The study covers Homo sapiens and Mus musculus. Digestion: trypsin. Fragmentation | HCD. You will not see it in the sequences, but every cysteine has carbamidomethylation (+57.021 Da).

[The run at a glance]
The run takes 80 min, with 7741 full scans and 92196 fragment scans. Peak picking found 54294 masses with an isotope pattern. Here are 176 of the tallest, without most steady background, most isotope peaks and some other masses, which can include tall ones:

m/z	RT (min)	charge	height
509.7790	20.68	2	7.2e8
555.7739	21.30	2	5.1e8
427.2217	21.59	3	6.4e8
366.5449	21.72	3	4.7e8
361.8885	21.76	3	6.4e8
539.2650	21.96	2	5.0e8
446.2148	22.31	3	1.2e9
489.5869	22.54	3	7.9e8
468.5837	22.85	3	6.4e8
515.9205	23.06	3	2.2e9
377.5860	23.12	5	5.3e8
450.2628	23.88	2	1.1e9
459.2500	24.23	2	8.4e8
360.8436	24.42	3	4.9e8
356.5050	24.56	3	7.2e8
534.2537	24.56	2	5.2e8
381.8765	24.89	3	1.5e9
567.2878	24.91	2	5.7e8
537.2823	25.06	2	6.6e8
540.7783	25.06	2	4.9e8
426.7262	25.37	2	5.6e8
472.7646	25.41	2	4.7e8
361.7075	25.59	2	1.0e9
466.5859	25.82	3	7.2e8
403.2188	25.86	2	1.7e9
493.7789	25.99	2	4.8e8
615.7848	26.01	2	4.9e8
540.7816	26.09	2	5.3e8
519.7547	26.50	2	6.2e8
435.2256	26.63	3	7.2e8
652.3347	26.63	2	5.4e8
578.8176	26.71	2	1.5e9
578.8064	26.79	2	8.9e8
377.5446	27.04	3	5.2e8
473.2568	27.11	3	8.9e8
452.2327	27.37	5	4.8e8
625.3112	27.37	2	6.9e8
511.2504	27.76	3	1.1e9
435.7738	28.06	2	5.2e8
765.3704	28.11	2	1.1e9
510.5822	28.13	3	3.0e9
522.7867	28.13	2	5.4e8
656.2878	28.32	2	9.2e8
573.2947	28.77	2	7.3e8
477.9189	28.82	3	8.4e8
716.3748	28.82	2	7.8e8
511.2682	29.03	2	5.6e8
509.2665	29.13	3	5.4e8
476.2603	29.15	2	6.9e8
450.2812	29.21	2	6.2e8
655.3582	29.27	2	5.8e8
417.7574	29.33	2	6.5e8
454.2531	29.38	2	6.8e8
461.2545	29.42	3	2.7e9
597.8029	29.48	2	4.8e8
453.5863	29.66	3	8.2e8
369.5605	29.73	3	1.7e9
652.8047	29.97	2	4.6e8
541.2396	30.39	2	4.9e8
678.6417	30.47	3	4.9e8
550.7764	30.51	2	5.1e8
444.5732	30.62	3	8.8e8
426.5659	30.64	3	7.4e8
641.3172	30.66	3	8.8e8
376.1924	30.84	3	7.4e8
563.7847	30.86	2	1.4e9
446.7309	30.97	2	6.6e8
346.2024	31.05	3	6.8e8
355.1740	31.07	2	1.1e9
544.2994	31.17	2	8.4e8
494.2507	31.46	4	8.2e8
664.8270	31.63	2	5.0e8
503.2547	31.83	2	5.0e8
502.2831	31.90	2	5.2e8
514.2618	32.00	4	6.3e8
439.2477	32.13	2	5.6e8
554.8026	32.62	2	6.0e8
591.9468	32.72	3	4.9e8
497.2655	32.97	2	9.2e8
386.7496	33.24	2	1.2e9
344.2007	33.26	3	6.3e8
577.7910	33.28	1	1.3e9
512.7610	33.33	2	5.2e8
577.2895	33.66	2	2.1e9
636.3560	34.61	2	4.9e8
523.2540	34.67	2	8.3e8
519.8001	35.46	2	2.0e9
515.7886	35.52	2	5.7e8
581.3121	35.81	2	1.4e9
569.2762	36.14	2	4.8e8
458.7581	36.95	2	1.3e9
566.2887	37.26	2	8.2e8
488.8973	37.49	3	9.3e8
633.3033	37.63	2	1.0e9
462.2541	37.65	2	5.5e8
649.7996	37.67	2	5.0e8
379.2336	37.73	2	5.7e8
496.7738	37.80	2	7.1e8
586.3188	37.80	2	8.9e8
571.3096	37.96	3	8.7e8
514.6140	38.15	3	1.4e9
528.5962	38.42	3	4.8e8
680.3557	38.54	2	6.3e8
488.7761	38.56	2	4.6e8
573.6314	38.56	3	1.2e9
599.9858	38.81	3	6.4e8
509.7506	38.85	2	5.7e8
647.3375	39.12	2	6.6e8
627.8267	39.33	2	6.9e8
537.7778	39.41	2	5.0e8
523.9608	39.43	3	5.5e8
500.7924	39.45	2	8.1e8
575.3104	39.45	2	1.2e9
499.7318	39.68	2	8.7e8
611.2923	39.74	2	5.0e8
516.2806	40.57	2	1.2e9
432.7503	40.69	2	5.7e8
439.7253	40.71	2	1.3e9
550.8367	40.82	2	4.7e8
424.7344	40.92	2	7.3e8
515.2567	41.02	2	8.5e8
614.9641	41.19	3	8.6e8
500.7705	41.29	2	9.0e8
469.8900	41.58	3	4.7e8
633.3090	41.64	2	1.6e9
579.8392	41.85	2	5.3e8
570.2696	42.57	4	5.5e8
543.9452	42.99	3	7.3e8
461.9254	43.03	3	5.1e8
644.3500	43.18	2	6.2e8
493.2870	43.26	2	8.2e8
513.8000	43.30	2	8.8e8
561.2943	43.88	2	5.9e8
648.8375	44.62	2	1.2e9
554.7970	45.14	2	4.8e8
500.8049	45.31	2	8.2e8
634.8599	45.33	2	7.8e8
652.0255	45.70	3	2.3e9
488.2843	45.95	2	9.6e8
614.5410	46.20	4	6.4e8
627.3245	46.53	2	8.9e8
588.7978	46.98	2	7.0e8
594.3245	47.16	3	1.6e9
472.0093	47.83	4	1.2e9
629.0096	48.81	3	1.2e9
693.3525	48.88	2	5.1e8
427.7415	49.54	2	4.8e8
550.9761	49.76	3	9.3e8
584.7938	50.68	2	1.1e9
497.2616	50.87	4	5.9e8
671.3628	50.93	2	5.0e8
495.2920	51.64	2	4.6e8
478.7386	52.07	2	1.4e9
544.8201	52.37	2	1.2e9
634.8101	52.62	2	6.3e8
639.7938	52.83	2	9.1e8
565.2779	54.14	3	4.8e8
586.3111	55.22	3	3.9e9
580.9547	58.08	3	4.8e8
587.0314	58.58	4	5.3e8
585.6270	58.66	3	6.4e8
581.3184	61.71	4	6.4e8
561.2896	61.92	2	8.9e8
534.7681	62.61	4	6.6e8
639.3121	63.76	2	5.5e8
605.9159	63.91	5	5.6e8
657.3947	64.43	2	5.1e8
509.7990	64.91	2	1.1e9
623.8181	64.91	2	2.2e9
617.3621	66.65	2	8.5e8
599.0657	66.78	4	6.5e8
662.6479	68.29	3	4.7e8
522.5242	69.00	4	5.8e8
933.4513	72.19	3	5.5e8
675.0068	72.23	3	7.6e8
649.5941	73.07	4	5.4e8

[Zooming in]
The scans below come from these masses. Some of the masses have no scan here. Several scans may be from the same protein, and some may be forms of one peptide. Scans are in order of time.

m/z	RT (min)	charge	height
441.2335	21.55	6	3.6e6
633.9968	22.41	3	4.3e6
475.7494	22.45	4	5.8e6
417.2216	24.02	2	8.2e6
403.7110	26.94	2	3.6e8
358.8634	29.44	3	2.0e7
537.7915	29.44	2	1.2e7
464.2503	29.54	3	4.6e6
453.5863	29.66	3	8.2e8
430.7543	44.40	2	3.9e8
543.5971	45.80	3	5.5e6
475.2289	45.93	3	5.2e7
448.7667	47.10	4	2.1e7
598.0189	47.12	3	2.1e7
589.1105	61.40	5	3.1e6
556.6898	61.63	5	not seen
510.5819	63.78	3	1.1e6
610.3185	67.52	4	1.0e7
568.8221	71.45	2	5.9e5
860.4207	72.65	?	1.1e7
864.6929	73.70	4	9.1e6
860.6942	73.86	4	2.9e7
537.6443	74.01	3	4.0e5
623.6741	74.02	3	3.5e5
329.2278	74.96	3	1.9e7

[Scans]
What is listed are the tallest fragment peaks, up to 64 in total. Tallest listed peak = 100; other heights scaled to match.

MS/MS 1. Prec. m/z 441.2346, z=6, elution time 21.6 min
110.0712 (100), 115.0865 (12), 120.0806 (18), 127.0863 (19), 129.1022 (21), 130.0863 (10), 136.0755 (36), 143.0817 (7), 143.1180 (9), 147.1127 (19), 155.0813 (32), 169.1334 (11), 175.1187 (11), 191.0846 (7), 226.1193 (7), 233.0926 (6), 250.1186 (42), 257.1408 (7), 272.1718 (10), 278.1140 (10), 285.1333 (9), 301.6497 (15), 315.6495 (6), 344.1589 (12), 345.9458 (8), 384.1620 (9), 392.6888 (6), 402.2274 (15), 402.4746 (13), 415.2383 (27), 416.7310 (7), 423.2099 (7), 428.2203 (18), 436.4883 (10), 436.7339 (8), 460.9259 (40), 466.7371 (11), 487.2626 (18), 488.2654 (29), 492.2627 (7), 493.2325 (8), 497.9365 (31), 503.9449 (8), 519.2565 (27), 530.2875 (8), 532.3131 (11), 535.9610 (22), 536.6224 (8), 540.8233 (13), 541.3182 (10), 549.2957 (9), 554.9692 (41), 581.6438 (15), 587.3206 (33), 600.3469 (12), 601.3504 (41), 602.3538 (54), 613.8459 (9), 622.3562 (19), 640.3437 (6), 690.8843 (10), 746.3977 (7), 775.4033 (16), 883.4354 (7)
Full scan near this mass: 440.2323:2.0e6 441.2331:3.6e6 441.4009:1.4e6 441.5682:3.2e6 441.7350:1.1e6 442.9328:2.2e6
Likeliest peptide: HFHAHGPVPGPQHYTLGRPGRAPR (prob. 99%)
Peak identities: 110.07: Imm-H; 120.08: Imm-F; 127.09: int(GP-CO); 136.08: Imm-Y; 155.08: int(GP); 175.12: y1; 226.12: int(PQ); 257.14: a2; 272.17: y2; 285.13: b2; 315.65: b5++; 344.16: b6++; 392.69: b7++; 415.24: y11+++; 460.93: y12+++; 493.23: b4; 519.26: b10++; 532.31: y10-NH3++; 535.96: y14+++; 540.82: y10++; 554.97: y15+++; 587.32: y16+++; 613.85: y11-NH3++; 622.36: y11++; 690.88: y12++; 746.40: y13-NH3++; 883.44: b8

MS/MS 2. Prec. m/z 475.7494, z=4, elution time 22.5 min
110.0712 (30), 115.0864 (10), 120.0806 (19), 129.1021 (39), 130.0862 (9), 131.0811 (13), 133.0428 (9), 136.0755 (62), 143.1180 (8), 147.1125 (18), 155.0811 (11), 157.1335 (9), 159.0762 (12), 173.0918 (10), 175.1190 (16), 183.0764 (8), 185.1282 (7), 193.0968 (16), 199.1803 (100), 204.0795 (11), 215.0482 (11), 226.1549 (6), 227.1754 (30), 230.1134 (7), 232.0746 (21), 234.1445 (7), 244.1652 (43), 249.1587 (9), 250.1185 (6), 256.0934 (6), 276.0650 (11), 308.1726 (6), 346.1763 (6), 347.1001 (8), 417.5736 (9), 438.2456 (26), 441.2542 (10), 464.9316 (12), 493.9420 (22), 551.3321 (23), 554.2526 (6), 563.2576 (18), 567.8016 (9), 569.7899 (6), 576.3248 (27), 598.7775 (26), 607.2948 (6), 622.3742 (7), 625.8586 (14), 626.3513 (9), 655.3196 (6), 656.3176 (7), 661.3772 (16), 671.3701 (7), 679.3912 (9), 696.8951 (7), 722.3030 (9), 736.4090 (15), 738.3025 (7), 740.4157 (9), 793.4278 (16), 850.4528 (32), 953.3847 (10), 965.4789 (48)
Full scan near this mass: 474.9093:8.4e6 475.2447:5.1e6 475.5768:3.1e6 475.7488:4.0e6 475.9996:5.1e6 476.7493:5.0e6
Likeliest peptide: EAGYSAAVGVGQRPPRER (prob. 90%)
Peak identities: 136.08: Imm-Y; 173.09: a2; 175.12: y1; 183.08: b2-H2O; 230.11: a3; 417.57: y11+++; 441.25: y12+++; 464.93: y13+++; 493.94: y14+++; 576.32: y10++; 625.86: y11++; 661.38: y12++; 696.90: y13++; 740.42: y14++; 850.45: y16++
Likely interfering peptide: IIACDGGGGALGHPK, 3+, precursor 474.91. Ions: 147.11: y1; 227.18: b2; 244.17: y2; 438.25: y4; 551.33: y5; 679.39: y7; 736.41: y8; 793.43: y9; 965.48: y11

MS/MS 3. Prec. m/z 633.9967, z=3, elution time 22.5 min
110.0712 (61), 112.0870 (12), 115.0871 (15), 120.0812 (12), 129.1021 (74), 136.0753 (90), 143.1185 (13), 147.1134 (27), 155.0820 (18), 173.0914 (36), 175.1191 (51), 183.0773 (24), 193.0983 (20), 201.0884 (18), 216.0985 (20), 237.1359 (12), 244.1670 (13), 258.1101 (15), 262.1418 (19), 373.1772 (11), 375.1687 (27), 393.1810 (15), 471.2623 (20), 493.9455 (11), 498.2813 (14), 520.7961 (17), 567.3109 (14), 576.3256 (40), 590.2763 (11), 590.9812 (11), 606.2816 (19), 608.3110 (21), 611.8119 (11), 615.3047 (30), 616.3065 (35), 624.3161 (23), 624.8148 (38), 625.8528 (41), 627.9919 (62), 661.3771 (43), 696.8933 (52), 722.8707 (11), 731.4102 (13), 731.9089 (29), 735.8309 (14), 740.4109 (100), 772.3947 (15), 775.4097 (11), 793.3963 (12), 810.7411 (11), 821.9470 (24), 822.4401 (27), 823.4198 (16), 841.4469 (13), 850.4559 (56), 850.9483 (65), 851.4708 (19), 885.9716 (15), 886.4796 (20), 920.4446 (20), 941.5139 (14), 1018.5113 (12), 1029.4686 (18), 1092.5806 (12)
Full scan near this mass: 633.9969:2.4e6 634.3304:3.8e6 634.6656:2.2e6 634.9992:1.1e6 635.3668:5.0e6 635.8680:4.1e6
The same neutral mass as scan 2, at another charge and at about the same time. The peaks in common include that scan's y1, y10++, y11++, y12++, y13++, y14++ and y16++.
Likeliest peptide: EAGYSAAVGVGQRPPRER (prob. 99%)
Peak identities: 112.09: Imm-R-NH3; 136.08: Imm-Y; 173.09: a2; 175.12: y1; 183.08: b2-H2O; 201.09: b2; 258.11: b3; 393.18: int(YSAA); 498.28: y8++; 567.31: y10-H2O++; 576.33: y10++; 590.98: y17+++; 615.30: b13-NH3++; 625.85: y11++; 627.99: precursor-H2O+++; 661.38: y12++; 696.89: y13++; 731.41: y14-H2O++; 731.91: y14-NH3++; 740.41: y14++; 821.95: y15++; 841.45: y16-H2O++; 850.46: y16++; 885.97: y17++; 886.48: y17++ isotope

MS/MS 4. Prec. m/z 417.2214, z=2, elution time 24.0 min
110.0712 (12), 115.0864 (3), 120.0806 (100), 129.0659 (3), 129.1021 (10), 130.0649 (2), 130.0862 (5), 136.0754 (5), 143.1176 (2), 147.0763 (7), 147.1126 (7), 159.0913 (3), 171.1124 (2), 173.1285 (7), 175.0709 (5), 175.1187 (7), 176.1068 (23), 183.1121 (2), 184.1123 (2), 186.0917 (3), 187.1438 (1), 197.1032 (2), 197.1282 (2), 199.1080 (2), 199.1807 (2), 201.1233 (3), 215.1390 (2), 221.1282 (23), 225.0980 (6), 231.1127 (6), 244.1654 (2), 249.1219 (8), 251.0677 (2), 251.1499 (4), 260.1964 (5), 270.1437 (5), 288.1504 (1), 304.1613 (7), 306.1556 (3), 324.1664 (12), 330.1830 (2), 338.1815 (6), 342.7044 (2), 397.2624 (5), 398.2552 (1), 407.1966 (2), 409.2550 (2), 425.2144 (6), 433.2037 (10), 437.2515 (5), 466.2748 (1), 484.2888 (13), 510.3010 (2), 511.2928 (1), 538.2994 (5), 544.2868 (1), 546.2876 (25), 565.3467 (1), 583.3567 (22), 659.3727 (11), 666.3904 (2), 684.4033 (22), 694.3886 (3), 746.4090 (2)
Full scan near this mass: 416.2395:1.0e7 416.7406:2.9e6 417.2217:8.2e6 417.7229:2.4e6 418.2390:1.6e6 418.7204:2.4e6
Likeliest peptide: SSILEER (prob. 99%)
Peak identities: 147.08: a2; 175.07: b2; 175.12: y1; 270.14: b3-H2O; 304.16: y2; 433.20: y3; 546.29: y4; 659.37: y5; 746.41: y6

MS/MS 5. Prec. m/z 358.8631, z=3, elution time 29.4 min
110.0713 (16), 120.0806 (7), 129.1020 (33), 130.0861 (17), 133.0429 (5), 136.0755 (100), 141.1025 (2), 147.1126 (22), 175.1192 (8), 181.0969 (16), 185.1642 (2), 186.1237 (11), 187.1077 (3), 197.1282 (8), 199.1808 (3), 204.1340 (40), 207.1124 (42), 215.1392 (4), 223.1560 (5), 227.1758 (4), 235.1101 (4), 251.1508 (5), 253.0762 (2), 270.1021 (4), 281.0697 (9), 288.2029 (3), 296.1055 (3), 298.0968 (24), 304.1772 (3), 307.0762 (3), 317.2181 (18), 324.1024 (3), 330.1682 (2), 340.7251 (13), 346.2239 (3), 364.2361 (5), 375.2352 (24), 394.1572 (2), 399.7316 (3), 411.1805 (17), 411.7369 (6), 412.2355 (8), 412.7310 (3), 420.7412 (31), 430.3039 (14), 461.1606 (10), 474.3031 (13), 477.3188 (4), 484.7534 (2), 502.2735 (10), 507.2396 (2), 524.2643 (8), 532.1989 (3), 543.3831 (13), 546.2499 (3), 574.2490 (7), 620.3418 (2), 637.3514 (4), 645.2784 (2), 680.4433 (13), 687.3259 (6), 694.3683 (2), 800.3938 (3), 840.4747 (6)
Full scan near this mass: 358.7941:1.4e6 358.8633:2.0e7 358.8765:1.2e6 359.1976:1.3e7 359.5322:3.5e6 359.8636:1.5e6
Likeliest peptide: AYCHILLGK (prob. 99%)
Peak identities: 110.07: Imm-H; 129.10: y1-H2O; 130.09: y1-NH3; 133.04: Imm-C(cam); 136.08: Imm-Y; 147.11: y1; 186.12: y2-H2O; 187.11: y2-NH3; 199.18: int(IL-CO); 204.13: y2; 207.11: a2; 223.16: int(HI-CO); 227.18: int(IL); 235.11: b2; 251.15: int(HI); 270.10: int(CH-CO); 296.11: int(YC-CO); 298.10: int(CH); 317.22: y3; 324.10: int(YC); 340.73: y6++; 364.24: int(HIL); 411.18: int(CHI); 420.74: y7++; 430.30: y4; 461.16: int(YCH); 477.32: int(HILL); 502.27: y8++; 524.26: int(CHIL); 532.20: b4; 543.38: y5; 645.28: b5; 680.44: y6; 840.47: y7

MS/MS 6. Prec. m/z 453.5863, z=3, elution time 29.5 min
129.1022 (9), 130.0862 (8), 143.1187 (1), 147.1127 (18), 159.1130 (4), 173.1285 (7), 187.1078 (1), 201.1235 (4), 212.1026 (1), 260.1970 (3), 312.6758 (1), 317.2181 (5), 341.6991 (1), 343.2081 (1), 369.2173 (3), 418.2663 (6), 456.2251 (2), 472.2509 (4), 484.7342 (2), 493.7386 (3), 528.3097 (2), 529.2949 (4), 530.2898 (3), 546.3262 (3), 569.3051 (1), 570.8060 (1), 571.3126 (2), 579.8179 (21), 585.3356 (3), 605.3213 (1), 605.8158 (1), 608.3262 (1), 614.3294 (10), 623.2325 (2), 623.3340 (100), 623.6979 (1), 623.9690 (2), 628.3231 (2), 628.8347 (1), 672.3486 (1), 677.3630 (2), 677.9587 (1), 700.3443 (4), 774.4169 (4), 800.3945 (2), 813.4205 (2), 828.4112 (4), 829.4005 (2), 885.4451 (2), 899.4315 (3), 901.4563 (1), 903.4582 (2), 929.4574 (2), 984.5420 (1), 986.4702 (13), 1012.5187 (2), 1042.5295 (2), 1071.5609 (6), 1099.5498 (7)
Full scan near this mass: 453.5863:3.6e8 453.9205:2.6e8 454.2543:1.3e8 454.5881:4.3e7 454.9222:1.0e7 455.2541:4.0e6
Likeliest peptide: ISVREPMQTGIK (prob. 99%)
Peak identities: 129.10: y1-H2O; 130.09: y1-NH3; 147.11: y1; 159.11: y3++; 173.13: a2; 187.11: int(SV); 201.12: b2; 260.20: y2; 317.22: y3; 341.70: b6++; 343.21: int(SVR); 418.27: y4; 472.25: int(SVRE); 528.31: y5-H2O; 529.29: y5-NH3; 530.29: y9++; 546.33: y5; 570.81: y10-H2O++; 579.82: y10++; 585.34: b5; 614.33: y11-H2O++; 623.33: y11++; 677.36: y6; 774.42: y7; 813.42: b7; 885.45: y8-H2O; 903.46: y8; 1042.53: b9; 1071.56: a10; 1099.55: b10

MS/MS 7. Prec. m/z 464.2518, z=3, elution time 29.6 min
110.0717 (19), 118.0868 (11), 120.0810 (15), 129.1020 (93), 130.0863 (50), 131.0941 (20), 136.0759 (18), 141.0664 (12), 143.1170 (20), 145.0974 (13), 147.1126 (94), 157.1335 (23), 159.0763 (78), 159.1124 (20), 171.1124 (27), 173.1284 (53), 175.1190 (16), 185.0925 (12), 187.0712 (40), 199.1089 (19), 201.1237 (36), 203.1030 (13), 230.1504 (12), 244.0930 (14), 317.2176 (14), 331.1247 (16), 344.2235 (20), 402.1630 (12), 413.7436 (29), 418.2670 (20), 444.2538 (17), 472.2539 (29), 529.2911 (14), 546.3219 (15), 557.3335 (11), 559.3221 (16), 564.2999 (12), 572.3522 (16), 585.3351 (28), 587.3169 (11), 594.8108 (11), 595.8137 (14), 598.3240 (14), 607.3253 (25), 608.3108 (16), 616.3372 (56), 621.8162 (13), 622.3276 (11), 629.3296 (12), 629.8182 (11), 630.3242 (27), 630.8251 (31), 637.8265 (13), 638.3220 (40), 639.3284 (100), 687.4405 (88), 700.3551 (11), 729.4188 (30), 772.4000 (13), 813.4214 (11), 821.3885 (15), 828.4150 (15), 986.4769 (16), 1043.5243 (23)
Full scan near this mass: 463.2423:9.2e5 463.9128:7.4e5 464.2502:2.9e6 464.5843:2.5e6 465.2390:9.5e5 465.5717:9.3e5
Against scan 6, this peptide measures about 32.00 Da heavier. The peaks in common include scan 6's b2, b5, y1, y3, y3++, y4 and y5. Shifted by that mass, divided by the ion's charge: that scan's y10++ to 595.81, y11++ to 639.33.
Likeliest peptide: ISVREP[Oxidation]M[Oxidation]QTGIK (prob. 90%)
Peak identities: 129.10: y1-H2O; 130.09: y1-NH3; 147.11: y1; 159.11: y3++; 173.13: a2; 201.12: b2; 317.22: y3; 418.27: y4; 472.25: int(SVRE); 546.32: y5; 585.34: b5; 595.81: y10++; 607.33: y11-CH4SO++; 630.32: y11-H2O++; 630.83: y11-H2O++ isotope; 639.33: y11++

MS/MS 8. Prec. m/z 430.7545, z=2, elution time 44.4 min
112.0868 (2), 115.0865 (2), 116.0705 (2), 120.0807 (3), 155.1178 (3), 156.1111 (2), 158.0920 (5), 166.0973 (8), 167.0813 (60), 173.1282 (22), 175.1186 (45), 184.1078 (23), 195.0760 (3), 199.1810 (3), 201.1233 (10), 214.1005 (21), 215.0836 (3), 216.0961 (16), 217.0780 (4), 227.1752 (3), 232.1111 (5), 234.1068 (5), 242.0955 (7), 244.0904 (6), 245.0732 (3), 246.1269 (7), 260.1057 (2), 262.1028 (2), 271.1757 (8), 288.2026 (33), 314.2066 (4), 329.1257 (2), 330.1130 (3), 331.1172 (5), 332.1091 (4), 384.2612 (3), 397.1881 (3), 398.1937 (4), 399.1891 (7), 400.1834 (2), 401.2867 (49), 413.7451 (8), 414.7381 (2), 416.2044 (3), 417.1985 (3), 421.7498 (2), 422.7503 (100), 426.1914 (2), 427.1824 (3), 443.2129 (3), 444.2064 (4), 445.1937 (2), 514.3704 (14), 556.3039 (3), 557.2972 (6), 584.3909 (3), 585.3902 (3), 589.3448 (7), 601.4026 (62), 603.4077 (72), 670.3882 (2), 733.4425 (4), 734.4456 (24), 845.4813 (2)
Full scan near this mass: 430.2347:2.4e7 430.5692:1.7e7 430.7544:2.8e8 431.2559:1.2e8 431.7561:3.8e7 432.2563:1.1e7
Likeliest peptide: QMSLLLR (prob. 95%)
Peak identities: 112.09: Imm-R-NH3; 158.09: y1-NH3; 175.12: y1; 232.11: a2; 242.10: b2-H2O; 260.11: b2; 271.18: y2-NH3; 288.20: y2; 314.21: int(SLL); 329.13: b3-H2O; 330.11: b3-NH3; 384.26: y3-NH3; 401.29: y3; 421.75: precursor-H2O++; 514.37: y4; 601.40: y5

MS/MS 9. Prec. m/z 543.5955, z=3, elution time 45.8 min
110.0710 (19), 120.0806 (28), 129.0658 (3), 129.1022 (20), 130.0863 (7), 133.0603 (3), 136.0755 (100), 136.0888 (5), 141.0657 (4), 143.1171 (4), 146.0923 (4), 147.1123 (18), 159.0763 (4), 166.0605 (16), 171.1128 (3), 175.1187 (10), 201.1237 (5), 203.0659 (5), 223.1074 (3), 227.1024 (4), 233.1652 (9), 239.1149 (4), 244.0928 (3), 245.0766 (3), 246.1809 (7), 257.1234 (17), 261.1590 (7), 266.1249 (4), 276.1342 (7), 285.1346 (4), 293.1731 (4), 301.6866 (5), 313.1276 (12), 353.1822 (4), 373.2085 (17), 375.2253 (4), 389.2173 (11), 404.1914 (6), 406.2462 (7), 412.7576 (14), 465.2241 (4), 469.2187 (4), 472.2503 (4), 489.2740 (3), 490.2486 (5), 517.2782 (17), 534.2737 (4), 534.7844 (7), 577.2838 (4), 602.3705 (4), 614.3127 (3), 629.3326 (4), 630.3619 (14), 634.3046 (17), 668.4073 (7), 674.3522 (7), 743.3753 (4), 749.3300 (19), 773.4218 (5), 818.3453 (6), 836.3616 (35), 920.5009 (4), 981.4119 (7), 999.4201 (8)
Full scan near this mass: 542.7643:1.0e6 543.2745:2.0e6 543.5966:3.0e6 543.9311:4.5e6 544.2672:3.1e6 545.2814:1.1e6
Likeliest peptide: LFQQIYSDGSDEVK (prob. 99%)
Peak identities: 120.08: Imm-F; 129.10: y1-H2O; 130.09: y1-NH3; 136.08: Imm-Y; 147.11: y1; 203.07: int(SD); 233.17: a2; 245.08: int(DE); 246.18: y2; 257.12: int(QQ); 261.16: b2; 276.13: int(FQ); 375.23: y3; 389.22: b3; 404.19: int(FQQ); 490.25: y4; 517.28: b4; 577.28: y5; 630.36: b5; 634.30: y6; 749.33: y7; 818.35: y8-H2O; 836.36: y8; 981.41: y9-H2O; 999.42: y9

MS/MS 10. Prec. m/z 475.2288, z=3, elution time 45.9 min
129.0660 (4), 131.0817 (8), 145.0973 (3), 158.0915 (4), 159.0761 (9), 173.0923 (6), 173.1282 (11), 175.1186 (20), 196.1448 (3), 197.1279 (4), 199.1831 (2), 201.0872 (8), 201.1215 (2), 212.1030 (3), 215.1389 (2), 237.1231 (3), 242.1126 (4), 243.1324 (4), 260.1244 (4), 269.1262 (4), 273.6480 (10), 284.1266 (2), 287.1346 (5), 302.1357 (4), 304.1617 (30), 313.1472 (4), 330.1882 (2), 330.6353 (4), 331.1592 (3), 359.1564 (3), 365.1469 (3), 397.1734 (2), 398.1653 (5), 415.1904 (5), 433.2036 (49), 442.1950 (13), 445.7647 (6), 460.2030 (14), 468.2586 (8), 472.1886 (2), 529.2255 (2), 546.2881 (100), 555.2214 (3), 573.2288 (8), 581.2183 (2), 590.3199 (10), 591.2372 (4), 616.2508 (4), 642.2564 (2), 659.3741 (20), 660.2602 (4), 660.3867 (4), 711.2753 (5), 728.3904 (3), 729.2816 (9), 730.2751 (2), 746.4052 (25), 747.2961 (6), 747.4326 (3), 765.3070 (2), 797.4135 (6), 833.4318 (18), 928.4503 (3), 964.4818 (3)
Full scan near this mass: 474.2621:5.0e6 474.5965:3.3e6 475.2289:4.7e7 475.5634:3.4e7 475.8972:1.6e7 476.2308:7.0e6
Against scan 4, the neutral mass is about 590.24 Da heavier. Recurring here: that scan's y1, y2, y3, y4, y5 and y6. Moved by the same mass: that scan's b2 to 765.31 (b8 here).
Likeliest peptide: TGTAEMSSILEER (prob. 99%)
Peak identities: 131.08: a2; 145.10: int(TA-CO); 158.09: y1-NH3; 159.08: b2; 173.09: int(TA); 173.13: int(SI-CO); 175.12: y1; 201.09: int(AE); 201.12: int(SI); 215.14: int(LE-CO); 242.11: b3-H2O; 243.13: int(LE); 260.12: b3; 273.65: y4++; 287.13: y2-NH3; 302.14: int(TAE); 304.16: y2; 313.15: b4-H2O; 330.19: y5++; 331.16: b4; 359.16: int(GTAE); 415.19: y3-H2O; 433.20: y3; 442.20: b5-H2O; 460.20: b5; 546.29: y4; 573.23: b6-H2O; 591.24: b6; 659.37: y5; 660.26: b7-H2O; 728.39: y6-H2O; 746.41: y6; 747.30: b8-H2O; 765.31: b8; 833.43: y7; 964.48: y8

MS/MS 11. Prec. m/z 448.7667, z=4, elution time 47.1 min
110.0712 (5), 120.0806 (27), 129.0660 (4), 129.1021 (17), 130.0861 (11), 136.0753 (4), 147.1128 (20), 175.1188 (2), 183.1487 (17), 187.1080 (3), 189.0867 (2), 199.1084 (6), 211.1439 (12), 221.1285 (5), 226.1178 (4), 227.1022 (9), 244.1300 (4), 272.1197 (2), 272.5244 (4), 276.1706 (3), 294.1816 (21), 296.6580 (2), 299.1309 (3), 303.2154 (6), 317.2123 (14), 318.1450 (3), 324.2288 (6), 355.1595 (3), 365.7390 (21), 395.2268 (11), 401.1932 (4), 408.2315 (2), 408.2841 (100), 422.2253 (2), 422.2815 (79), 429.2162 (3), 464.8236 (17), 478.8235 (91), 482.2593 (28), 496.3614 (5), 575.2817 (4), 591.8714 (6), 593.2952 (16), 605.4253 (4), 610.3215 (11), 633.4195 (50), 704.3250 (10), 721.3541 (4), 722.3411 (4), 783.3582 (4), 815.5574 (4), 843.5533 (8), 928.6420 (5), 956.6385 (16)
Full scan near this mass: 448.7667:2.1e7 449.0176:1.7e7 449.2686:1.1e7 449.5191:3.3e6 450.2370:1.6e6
Likeliest peptide: LRLLHPIIPEQSTFK (prob. 99%)
Peak identities: 110.07: Imm-H; 120.08: Imm-F; 129.10: y1-H2O; 130.09: y1-NH3; 147.11: y1; 183.15: int(PI-CO); 189.09: int(ST); 199.11: int(PE-CO); 211.14: int(PI); 227.10: int(PE); 276.17: y2-H2O; 294.18: y2; 296.66: y5-H2O++; 317.21: b5++; 324.23: int(PII); 355.16: int(PEQ); 365.74: b6++; 395.23: y3; 422.28: b7++; 478.82: b8++; 482.26: y4; 496.36: b4; 591.87: b10++; 593.30: y5-NH3; 605.43: a5; 610.32: y5; 633.42: b5; 721.35: y6-H2O; 722.34: y6-NH3; 815.56: a7; 843.55: b7; 928.64: a8; 956.64: b8

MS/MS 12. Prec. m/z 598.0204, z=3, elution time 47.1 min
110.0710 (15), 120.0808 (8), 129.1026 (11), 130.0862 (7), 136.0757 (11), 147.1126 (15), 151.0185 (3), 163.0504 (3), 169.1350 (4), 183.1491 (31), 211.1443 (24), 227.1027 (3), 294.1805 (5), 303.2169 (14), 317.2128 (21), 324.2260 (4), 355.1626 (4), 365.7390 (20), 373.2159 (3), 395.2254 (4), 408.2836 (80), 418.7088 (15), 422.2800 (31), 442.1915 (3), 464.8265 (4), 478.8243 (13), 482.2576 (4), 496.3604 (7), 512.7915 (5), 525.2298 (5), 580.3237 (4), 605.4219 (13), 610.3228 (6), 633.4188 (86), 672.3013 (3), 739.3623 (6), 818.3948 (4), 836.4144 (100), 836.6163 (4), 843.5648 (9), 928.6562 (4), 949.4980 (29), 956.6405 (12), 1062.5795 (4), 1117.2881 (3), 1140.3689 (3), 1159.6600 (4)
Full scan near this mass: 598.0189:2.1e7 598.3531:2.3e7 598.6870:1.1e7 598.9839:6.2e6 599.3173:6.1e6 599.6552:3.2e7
Same neutral mass as scan 11, at another charge and at about the same time. Recurring here: that scan's b7++, b8, b8++, y1, y2, y3, y4 and y5.
Likeliest peptide: LRLLHPIIPEQSTFK (prob. 99%)
Peak identities: 110.07: Imm-H; 120.08: Imm-F; 129.10: y1-H2O; 130.09: y1-NH3; 147.11: y1; 183.15: int(PI-CO); 211.14: int(PI); 227.10: int(PE); 294.18: y2; 317.21: b5++; 324.23: int(PII); 355.16: int(PEQ); 365.74: b6++; 395.23: y3; 418.71: y7++; 422.28: b7++; 442.19: int(PEQS); 478.82: b8++; 482.26: y4; 496.36: b4; 580.32: y10++; 605.42: a5; 610.32: y5; 633.42: b5; 739.36: y6; 836.41: y7; 949.50: y8; 956.64: b8; 1062.58: y9

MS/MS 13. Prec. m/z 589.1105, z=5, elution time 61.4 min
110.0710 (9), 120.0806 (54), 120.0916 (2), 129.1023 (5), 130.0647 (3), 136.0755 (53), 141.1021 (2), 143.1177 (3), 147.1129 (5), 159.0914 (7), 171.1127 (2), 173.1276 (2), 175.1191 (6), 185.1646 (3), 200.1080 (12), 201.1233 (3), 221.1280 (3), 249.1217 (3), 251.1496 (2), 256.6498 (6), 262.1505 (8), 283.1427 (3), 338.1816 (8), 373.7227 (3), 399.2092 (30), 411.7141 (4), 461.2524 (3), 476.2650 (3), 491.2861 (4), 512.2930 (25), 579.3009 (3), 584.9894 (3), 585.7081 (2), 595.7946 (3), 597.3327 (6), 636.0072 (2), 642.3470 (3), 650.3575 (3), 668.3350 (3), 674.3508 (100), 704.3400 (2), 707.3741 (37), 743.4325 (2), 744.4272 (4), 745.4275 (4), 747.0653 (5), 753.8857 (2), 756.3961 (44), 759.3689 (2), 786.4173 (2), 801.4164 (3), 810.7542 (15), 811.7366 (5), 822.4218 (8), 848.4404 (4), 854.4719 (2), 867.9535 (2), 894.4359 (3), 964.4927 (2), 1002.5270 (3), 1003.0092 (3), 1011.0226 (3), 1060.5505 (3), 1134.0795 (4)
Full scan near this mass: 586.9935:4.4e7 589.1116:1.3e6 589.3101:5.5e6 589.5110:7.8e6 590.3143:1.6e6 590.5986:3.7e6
Likeliest peptide: Q[Ammonia-loss]MSLLLRRPPGREAYPGDVFYLHSR (prob. 30%) / something unlisted (prob. 70%)
Peak identities: 110.07: Imm-H; 120.08: Imm-F; 136.08: Imm-Y; 173.13: int(SL-CO); 175.12: y1; 200.11: y3++; 201.12: int(SL); 251.15: int(LH); 256.65: y4++; 262.15: y2; 338.18: y5++; 399.21: y3; 411.71: y6++; 461.25: y7++; 491.29: b8++; 512.29: y4; 585.71: precursor-NH3^5; 595.79: y10++; 636.01: b17+++; 674.35: b18+++; 704.34: y12-NH3++; 707.37: b19+++; 756.40: b20+++; 786.42: b14-NH3++; 810.75: b21+++; 822.42: y6; 848.44: b22+++; 867.95: b15-NH3++; 1011.02: b18++; 1060.55: b19++; 1134.08: b20++

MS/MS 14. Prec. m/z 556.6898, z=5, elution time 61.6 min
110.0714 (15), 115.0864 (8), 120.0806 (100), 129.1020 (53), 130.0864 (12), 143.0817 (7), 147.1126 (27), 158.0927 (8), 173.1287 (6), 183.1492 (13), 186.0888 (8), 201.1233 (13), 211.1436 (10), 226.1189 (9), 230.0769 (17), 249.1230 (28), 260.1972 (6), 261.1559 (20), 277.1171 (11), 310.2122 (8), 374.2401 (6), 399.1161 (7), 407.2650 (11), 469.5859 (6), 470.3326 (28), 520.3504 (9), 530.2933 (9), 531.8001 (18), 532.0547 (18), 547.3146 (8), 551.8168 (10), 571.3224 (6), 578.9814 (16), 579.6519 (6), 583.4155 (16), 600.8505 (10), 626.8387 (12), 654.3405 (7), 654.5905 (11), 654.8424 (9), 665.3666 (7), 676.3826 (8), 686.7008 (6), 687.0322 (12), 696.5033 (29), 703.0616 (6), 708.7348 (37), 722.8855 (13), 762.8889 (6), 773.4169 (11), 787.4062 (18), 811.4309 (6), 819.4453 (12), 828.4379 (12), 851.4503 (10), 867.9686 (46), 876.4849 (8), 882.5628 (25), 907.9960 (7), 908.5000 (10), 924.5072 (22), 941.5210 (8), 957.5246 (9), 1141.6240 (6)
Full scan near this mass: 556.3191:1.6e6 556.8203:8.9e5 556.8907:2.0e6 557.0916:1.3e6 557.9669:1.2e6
Likeliest peptide: FENAFLSHVISQHQSLLGNIRS[Dehydrated]DGK (prob. 20%) / FENAFLSHVISQHQSLLGNIRSD[Dehydrated]GK (prob. 15%) / something unlisted (prob. 65%)
The site of the modification is ambiguous.
Peak identities for the leading candidate: 110.07: Imm-H; 120.08: Imm-F; 129.10: y1-H2O; 130.09: y1-NH3; 147.11: y1; 249.12: a2; 277.12: b2; 469.59: y13+++; 571.32: y11++; 578.98: y16+++; 626.84: y12-NH3++; 686.70: y19+++; 687.03: y19+++ isotope; 773.42: y21+++; 811.43: y15++; 828.44: y8; 867.97: y16++; 908.50: y17-H2O++; 924.51: y9-NH3; 941.52: y9; 1141.62: y11

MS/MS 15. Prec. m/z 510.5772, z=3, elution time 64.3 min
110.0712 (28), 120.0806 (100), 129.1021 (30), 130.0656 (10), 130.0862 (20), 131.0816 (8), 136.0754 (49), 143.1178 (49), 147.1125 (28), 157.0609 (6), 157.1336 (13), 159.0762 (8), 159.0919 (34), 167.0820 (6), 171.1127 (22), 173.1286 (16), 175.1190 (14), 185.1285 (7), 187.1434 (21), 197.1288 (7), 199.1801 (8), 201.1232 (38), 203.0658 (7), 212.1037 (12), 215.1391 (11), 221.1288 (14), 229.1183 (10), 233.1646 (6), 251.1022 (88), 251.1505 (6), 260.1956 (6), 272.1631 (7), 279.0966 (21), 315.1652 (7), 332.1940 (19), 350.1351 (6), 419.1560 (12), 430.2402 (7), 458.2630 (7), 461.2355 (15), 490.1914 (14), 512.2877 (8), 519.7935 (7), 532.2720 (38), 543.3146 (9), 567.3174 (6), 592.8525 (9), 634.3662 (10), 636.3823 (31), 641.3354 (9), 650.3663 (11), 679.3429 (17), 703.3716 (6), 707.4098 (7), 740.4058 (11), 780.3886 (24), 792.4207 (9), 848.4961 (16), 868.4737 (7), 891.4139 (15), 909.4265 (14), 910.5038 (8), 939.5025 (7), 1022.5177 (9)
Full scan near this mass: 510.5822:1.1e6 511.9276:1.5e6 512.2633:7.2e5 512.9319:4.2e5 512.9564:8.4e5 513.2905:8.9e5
Likeliest peptide: DYASALETFAEGQK (prob. 99%)
Peak identities: 120.08: Imm-F; 129.10: y1-H2O; 130.09: y1-NH3; 131.08: int(AS-CO); 136.08: Imm-Y; 147.11: y1; 157.13: int(AL-CO); 159.08: int(AS); 185.13: int(AL); 251.10: a2; 279.10: b2; 315.17: y3-NH3; 332.19: y3; 350.14: b3; 419.16: b4-H2O; 461.24: y4; 490.19: b5-H2O; 532.27: y5; 679.34: y6; 780.39: y7; 891.41: y8-H2O; 909.43: y8; 1022.52: y9

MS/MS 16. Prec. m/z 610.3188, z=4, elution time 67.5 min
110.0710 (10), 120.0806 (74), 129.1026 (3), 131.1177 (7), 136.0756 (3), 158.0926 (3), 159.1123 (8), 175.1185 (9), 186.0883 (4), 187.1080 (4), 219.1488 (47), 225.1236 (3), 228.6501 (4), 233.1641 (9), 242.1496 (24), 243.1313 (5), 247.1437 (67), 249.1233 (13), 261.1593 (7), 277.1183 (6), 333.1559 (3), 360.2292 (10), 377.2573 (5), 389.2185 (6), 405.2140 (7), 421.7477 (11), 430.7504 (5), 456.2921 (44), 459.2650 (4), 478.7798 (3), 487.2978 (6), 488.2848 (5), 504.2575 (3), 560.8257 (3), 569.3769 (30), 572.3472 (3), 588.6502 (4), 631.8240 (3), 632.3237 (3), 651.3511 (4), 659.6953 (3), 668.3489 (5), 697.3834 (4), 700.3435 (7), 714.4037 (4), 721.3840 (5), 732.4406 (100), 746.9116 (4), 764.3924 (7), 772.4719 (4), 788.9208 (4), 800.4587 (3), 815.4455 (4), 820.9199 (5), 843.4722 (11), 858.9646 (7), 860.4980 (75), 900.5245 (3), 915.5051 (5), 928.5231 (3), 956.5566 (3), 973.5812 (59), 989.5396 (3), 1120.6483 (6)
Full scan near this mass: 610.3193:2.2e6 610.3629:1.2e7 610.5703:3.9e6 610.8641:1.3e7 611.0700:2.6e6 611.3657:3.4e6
Likeliest peptide: FENAFLSHVIS[Formyl]QHQSLLGNIR (prob. 40%) / FENAFLSHVISQHQS[Formyl]LLGNIR (prob. 30%) / something unlisted (prob. 30%)
The site of the modification is ambiguous.
Peak identities for the leading candidate: 110.07: Imm-H; 120.08: Imm-F; 158.09: y1-NH3; 175.12: y1; 249.12: a2; 277.12: b2; 333.16: int(NAF); 389.22: y10+++; 459.27: y4; 572.35: y5; 631.82: y11-H2O++; 632.32: y11-NH3++; 659.70: y17+++; 697.38: y12++; 721.38: y19+++; 746.91: y13++; 764.39: y20+++; 772.47: y7; 815.45: y14++; 858.96: y15++; 900.52: y8; 915.51: y16++

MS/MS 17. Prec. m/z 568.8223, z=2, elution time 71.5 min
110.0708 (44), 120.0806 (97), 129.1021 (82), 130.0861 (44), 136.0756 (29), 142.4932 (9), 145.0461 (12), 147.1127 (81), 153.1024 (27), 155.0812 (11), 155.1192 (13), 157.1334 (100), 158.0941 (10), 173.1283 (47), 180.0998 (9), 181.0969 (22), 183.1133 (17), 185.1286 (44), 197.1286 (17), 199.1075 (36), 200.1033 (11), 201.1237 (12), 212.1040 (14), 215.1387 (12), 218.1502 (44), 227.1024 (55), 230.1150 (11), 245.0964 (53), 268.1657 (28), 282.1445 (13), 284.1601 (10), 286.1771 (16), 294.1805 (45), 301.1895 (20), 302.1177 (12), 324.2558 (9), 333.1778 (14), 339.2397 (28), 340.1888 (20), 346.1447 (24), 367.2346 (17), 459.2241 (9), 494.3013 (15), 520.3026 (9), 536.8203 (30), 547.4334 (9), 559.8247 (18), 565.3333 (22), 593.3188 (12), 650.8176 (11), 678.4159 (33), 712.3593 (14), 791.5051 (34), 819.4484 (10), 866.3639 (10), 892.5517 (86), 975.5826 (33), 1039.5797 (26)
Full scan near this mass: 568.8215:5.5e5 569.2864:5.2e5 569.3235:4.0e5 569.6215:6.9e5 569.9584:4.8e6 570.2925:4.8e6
Likeliest peptide: PM[Oxidation]TLLASLFK (prob. 98%)
Peak identities: 120.08: Imm-F; 129.10: y1-H2O; 130.09: y1-NH3; 147.11: y1; 181.10: b2-CH4SO; 245.10: b2; 282.14: b3-CH4SO; 294.18: y2; 346.14: b3; 459.22: b4; 494.30: y4; 520.30: y9++; 536.82: precursor-CH4SO++; 559.82: precursor-H2O++; 565.33: y5; 678.42: y6; 712.36: b7-H2O; 791.51: y7; 892.55: y8; 975.58: y9-CH4SO; 1039.58: y9

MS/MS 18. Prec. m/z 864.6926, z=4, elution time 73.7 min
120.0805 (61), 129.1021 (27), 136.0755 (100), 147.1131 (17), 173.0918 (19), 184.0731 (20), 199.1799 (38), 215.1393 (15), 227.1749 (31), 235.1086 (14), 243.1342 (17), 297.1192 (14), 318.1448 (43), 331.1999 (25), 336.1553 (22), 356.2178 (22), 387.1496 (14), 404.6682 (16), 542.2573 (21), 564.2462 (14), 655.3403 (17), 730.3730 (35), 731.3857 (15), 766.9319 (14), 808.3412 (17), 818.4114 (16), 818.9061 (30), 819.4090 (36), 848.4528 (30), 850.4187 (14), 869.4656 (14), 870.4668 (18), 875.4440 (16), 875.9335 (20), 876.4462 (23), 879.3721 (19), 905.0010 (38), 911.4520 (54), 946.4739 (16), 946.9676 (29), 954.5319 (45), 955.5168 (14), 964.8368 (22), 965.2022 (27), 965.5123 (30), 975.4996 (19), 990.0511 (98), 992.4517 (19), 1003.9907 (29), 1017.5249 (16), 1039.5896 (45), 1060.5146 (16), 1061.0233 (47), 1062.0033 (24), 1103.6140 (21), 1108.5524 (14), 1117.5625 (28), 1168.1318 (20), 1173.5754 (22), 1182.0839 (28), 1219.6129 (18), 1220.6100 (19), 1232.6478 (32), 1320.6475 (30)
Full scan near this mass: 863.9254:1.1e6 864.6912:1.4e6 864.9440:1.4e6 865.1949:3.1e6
Likeliest peptide: QGQYSPM[Oxidation]AIEEQVAVIYAGVRGYLDKLEPSK (prob. 99%)
Peak identities: 129.10: y1-H2O; 136.08: Imm-Y; 147.11: y1; 297.12: b3-NH3; 331.20: y3; 387.15: int(EEQ); 564.25: b5; 766.93: y14++; 808.34: b7; 848.45: y15++; 879.37: b8; 905.00: y16++; 954.53: y17++; 964.84: y26+++; 990.05: y18++; 992.45: b9; 1039.59: y19++; 1103.61: y20++; 1168.13: y21++; 1173.58: b22-H2O++; 1232.65: y22++; 1320.65: b24++

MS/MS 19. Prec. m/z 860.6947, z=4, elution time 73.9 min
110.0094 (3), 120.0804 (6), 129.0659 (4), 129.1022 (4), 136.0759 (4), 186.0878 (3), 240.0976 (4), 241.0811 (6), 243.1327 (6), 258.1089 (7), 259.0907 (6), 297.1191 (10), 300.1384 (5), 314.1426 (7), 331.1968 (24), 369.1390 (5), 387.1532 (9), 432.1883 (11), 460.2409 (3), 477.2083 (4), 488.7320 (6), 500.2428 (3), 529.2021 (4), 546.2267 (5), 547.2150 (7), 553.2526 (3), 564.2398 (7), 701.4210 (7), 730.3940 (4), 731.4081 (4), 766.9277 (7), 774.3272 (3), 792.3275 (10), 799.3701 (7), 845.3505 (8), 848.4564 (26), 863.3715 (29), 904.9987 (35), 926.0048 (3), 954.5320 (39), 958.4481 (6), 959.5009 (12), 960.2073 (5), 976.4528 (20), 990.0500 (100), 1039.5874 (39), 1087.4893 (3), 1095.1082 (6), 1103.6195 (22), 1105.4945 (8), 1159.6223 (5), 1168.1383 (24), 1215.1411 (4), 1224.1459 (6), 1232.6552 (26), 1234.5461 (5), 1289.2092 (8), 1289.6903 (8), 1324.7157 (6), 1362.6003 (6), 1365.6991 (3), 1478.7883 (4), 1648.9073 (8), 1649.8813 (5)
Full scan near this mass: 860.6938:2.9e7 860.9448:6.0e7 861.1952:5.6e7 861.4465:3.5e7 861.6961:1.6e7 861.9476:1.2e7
Relative to scan 18, the neutral mass is about 15.99 Da lighter. Shared peaks include that scan's y15++, y16++, y17++, y18++, y19++, y20++, y21++ and y22++. Moved by the same mass, divided by the ion's charge: scan 18's b8 to 863.37, b9 to 976.45, y26+++ to 959.50.
Likeliest peptide: QGQYSPMAIEEQVAVIYAGVRGYLDKLEPSK (prob. 99%)
Peak identities: 129.07: int(AG); 129.10: y1-H2O; 136.08: Imm-Y; 186.09: b2; 240.10: int(EQ-H2O); 241.08: int(EE-H2O); 243.13: int(IE); 258.11: int(EQ); 259.09: int(EE); 297.12: b3-NH3; 300.14: int(PMA); 314.14: b3; 331.20: y3; 369.14: int(EEQ-H2O); 387.15: int(EEQ); 460.24: y4; 477.21: b4; 546.23: b5-H2O; 547.22: b5-NH3; 564.24: b5; 701.42: y6; 731.41: y13++; 766.93: y14++; 774.33: b7-H2O; 792.33: b7; 845.35: b8-H2O; 848.46: y15++; 863.37: b8; 905.00: y16++; 954.53: y17++; 958.45: b9-H2O; 959.50: y26+++; 976.45: b9; 990.05: y18++; 1039.59: y19++; 1087.49: b10-H2O; 1095.11: y20-NH3++; 1103.62: y20++; 1105.49: b10; 1159.62: y21-NH3++; 1168.14: y21++; 1224.15: y22-NH3++; 1232.66: y22++; 1234.55: b11; 1289.21: y23++; 1324.72: y24++; 1362.60: b12

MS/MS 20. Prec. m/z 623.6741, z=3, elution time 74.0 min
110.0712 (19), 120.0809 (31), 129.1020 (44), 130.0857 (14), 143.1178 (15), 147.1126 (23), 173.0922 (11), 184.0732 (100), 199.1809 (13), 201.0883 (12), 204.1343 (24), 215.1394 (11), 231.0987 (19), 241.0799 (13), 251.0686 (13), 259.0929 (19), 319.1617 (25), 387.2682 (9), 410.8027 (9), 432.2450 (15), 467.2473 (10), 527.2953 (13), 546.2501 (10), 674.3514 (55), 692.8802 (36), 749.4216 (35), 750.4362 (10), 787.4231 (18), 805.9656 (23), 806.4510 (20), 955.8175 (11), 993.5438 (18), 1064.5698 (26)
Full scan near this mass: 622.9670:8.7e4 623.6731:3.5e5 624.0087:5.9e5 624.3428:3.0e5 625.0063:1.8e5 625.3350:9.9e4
Likeliest peptide: EELLGRVVDALGNAIDGK (prob. 99%)
Peak identities: 129.10: y1-H2O; 130.09: y1-NH3; 147.11: y1; 204.13: y2; 231.10: a2; 241.08: b2-H2O; 259.09: b2; 319.16: y3; 432.25: y4; 467.25: b4-H2O; 674.35: y7; 692.88: y14++; 749.42: y15++; 787.42: y8; 805.97: y16++; 993.54: b9-H2O; 1064.57: b10-H2O

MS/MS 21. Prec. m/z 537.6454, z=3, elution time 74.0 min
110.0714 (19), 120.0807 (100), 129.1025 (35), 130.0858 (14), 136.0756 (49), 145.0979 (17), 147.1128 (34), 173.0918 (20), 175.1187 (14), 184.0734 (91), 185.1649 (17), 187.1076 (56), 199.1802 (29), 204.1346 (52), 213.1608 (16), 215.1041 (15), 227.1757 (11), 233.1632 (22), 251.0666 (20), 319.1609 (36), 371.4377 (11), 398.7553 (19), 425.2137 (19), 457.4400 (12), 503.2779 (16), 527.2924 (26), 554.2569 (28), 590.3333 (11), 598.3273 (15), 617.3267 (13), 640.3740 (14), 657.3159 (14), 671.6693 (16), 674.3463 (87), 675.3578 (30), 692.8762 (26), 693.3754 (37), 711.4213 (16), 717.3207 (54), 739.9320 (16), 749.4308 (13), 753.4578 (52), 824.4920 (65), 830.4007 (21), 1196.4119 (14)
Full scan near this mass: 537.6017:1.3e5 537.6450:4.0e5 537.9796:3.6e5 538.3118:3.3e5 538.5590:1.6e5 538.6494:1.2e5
Compared with scan 20, this peptide measures about 258.09 Da lighter. The peaks in common include that scan's y1, y2, y3, y7, y14++ and y15++.
Likeliest peptide: LLGRVVDALGNAIDGK (prob. 99%)
Peak identities: 129.10: y1-H2O; 130.09: y1-NH3; 147.11: y1; 187.11: y2-NH3; 199.18: a2; 204.13: y2; 227.18: b2; 319.16: y3; 503.28: y5; 617.33: y6; 657.32: y7-NH3; 674.35: y7; 692.88: y14++; 693.38: y14++ isotope; 749.43: y15++; 753.46: b7; 824.49: b8

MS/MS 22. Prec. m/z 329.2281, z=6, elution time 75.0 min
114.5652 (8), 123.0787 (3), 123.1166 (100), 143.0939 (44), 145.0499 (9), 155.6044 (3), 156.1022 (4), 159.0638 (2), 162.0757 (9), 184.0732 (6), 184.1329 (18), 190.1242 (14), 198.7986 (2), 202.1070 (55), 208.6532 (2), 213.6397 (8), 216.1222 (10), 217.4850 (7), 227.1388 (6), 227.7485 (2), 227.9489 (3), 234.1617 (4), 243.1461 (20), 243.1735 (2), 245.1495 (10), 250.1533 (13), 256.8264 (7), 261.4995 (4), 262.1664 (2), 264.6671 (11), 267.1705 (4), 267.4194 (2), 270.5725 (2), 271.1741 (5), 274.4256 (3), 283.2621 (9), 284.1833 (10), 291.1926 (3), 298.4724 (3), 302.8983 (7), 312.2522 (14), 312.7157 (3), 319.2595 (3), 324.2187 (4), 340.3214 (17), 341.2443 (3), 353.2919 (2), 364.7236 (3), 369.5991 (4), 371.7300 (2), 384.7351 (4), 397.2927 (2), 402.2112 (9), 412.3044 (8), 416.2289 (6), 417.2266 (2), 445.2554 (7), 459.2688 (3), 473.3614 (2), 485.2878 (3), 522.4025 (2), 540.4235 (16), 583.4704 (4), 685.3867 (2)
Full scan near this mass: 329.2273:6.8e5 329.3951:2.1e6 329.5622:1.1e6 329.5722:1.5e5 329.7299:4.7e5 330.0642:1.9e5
Likeliest peptide: unassigned

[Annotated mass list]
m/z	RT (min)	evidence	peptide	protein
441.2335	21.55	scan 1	HFHAHGPVPGPQHYTLGRPGRAPR	Iqsec2
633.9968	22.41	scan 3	EAGYSAAVGVGQRPPRER	Iqsec2
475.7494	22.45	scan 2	EAGYSAAVGVGQRPPRER	Iqsec2
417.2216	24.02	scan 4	SSILEER	Atp5f1a
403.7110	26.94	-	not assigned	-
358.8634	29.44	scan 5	AYCHILLGK	Sugt1
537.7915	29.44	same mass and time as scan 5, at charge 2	AYCHILLGK	Sugt1
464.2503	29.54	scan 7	ISVREP[Oxidation]M[Oxidation]QTGIK	Atp5f1a
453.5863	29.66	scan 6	ISVREPMQTGIK	Atp5f1a
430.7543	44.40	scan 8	QMSLLLR	Atp5f1a
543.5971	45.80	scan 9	LFQQIYSDGSDEVK	Sugt1
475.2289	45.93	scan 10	TGTAEMSSILEER	Atp5f1a
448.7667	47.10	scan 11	LRLLHPIIPEQSTFK	Sugt1
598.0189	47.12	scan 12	LRLLHPIIPEQSTFK	Sugt1
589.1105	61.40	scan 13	Q[Ammonia-loss]MSLLLRRPPGREAYPGDVFYLHSR (only a guess)	Atp5f1a, if the peptide is right
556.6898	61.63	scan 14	FENAFLSHVISQHQSLLGNIRS[Dehydrated]DGK (only a guess)	Atp5f1a, if the peptide is right
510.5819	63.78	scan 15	DYASALETFAEGQK	Sugt1
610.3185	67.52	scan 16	FENAFLSHVIS[Formyl]QHQSLLGNIR (only a guess)	Atp5f1a, if the peptide is right
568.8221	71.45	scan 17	PM[Oxidation]TLLASLFK	Trnt1
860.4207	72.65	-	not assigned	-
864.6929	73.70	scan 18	QGQYSPM[Oxidation]AIEEQVAVIYAGVRGYLDKLEPSK	Atp5f1a
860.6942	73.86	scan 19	QGQYSPMAIEEQVAVIYAGVRGYLDKLEPSK	Atp5f1a
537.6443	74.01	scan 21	LLGRVVDALGNAIDGK	Atp5f1a
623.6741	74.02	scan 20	EELLGRVVDALGNAIDGK	Atp5f1a
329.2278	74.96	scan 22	not assigned	-

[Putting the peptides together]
- Scans 1, 2 and 3: 2 peptides of IQ motif and SEC7 domain-containing protein 2 (Iqsec2, Q5DU25). These scans cover residues 185-202 and 1311-1334 of its 1478 residues.
- Scans 4, 6, 7, 8, 10, 18, 19, 20 and 21: 7 peptides of ATP synthase F(1) complex subunit alpha, mitochondrial (Atp5f1a, Q03265). These scans cover residues 46-58, 144-161, 183-194, 323-329 and 473-503 of its 553 residues. Scans 13, 14 and 16 may belong here too.
- Scans 5, 9, 11, 12 and 15: 4 peptides of Protein SGT1 homolog (Sugt1, Q9CX34). These scans cover residues 52-60, 94-107, 193-207 and 283-296 of its 336 residues.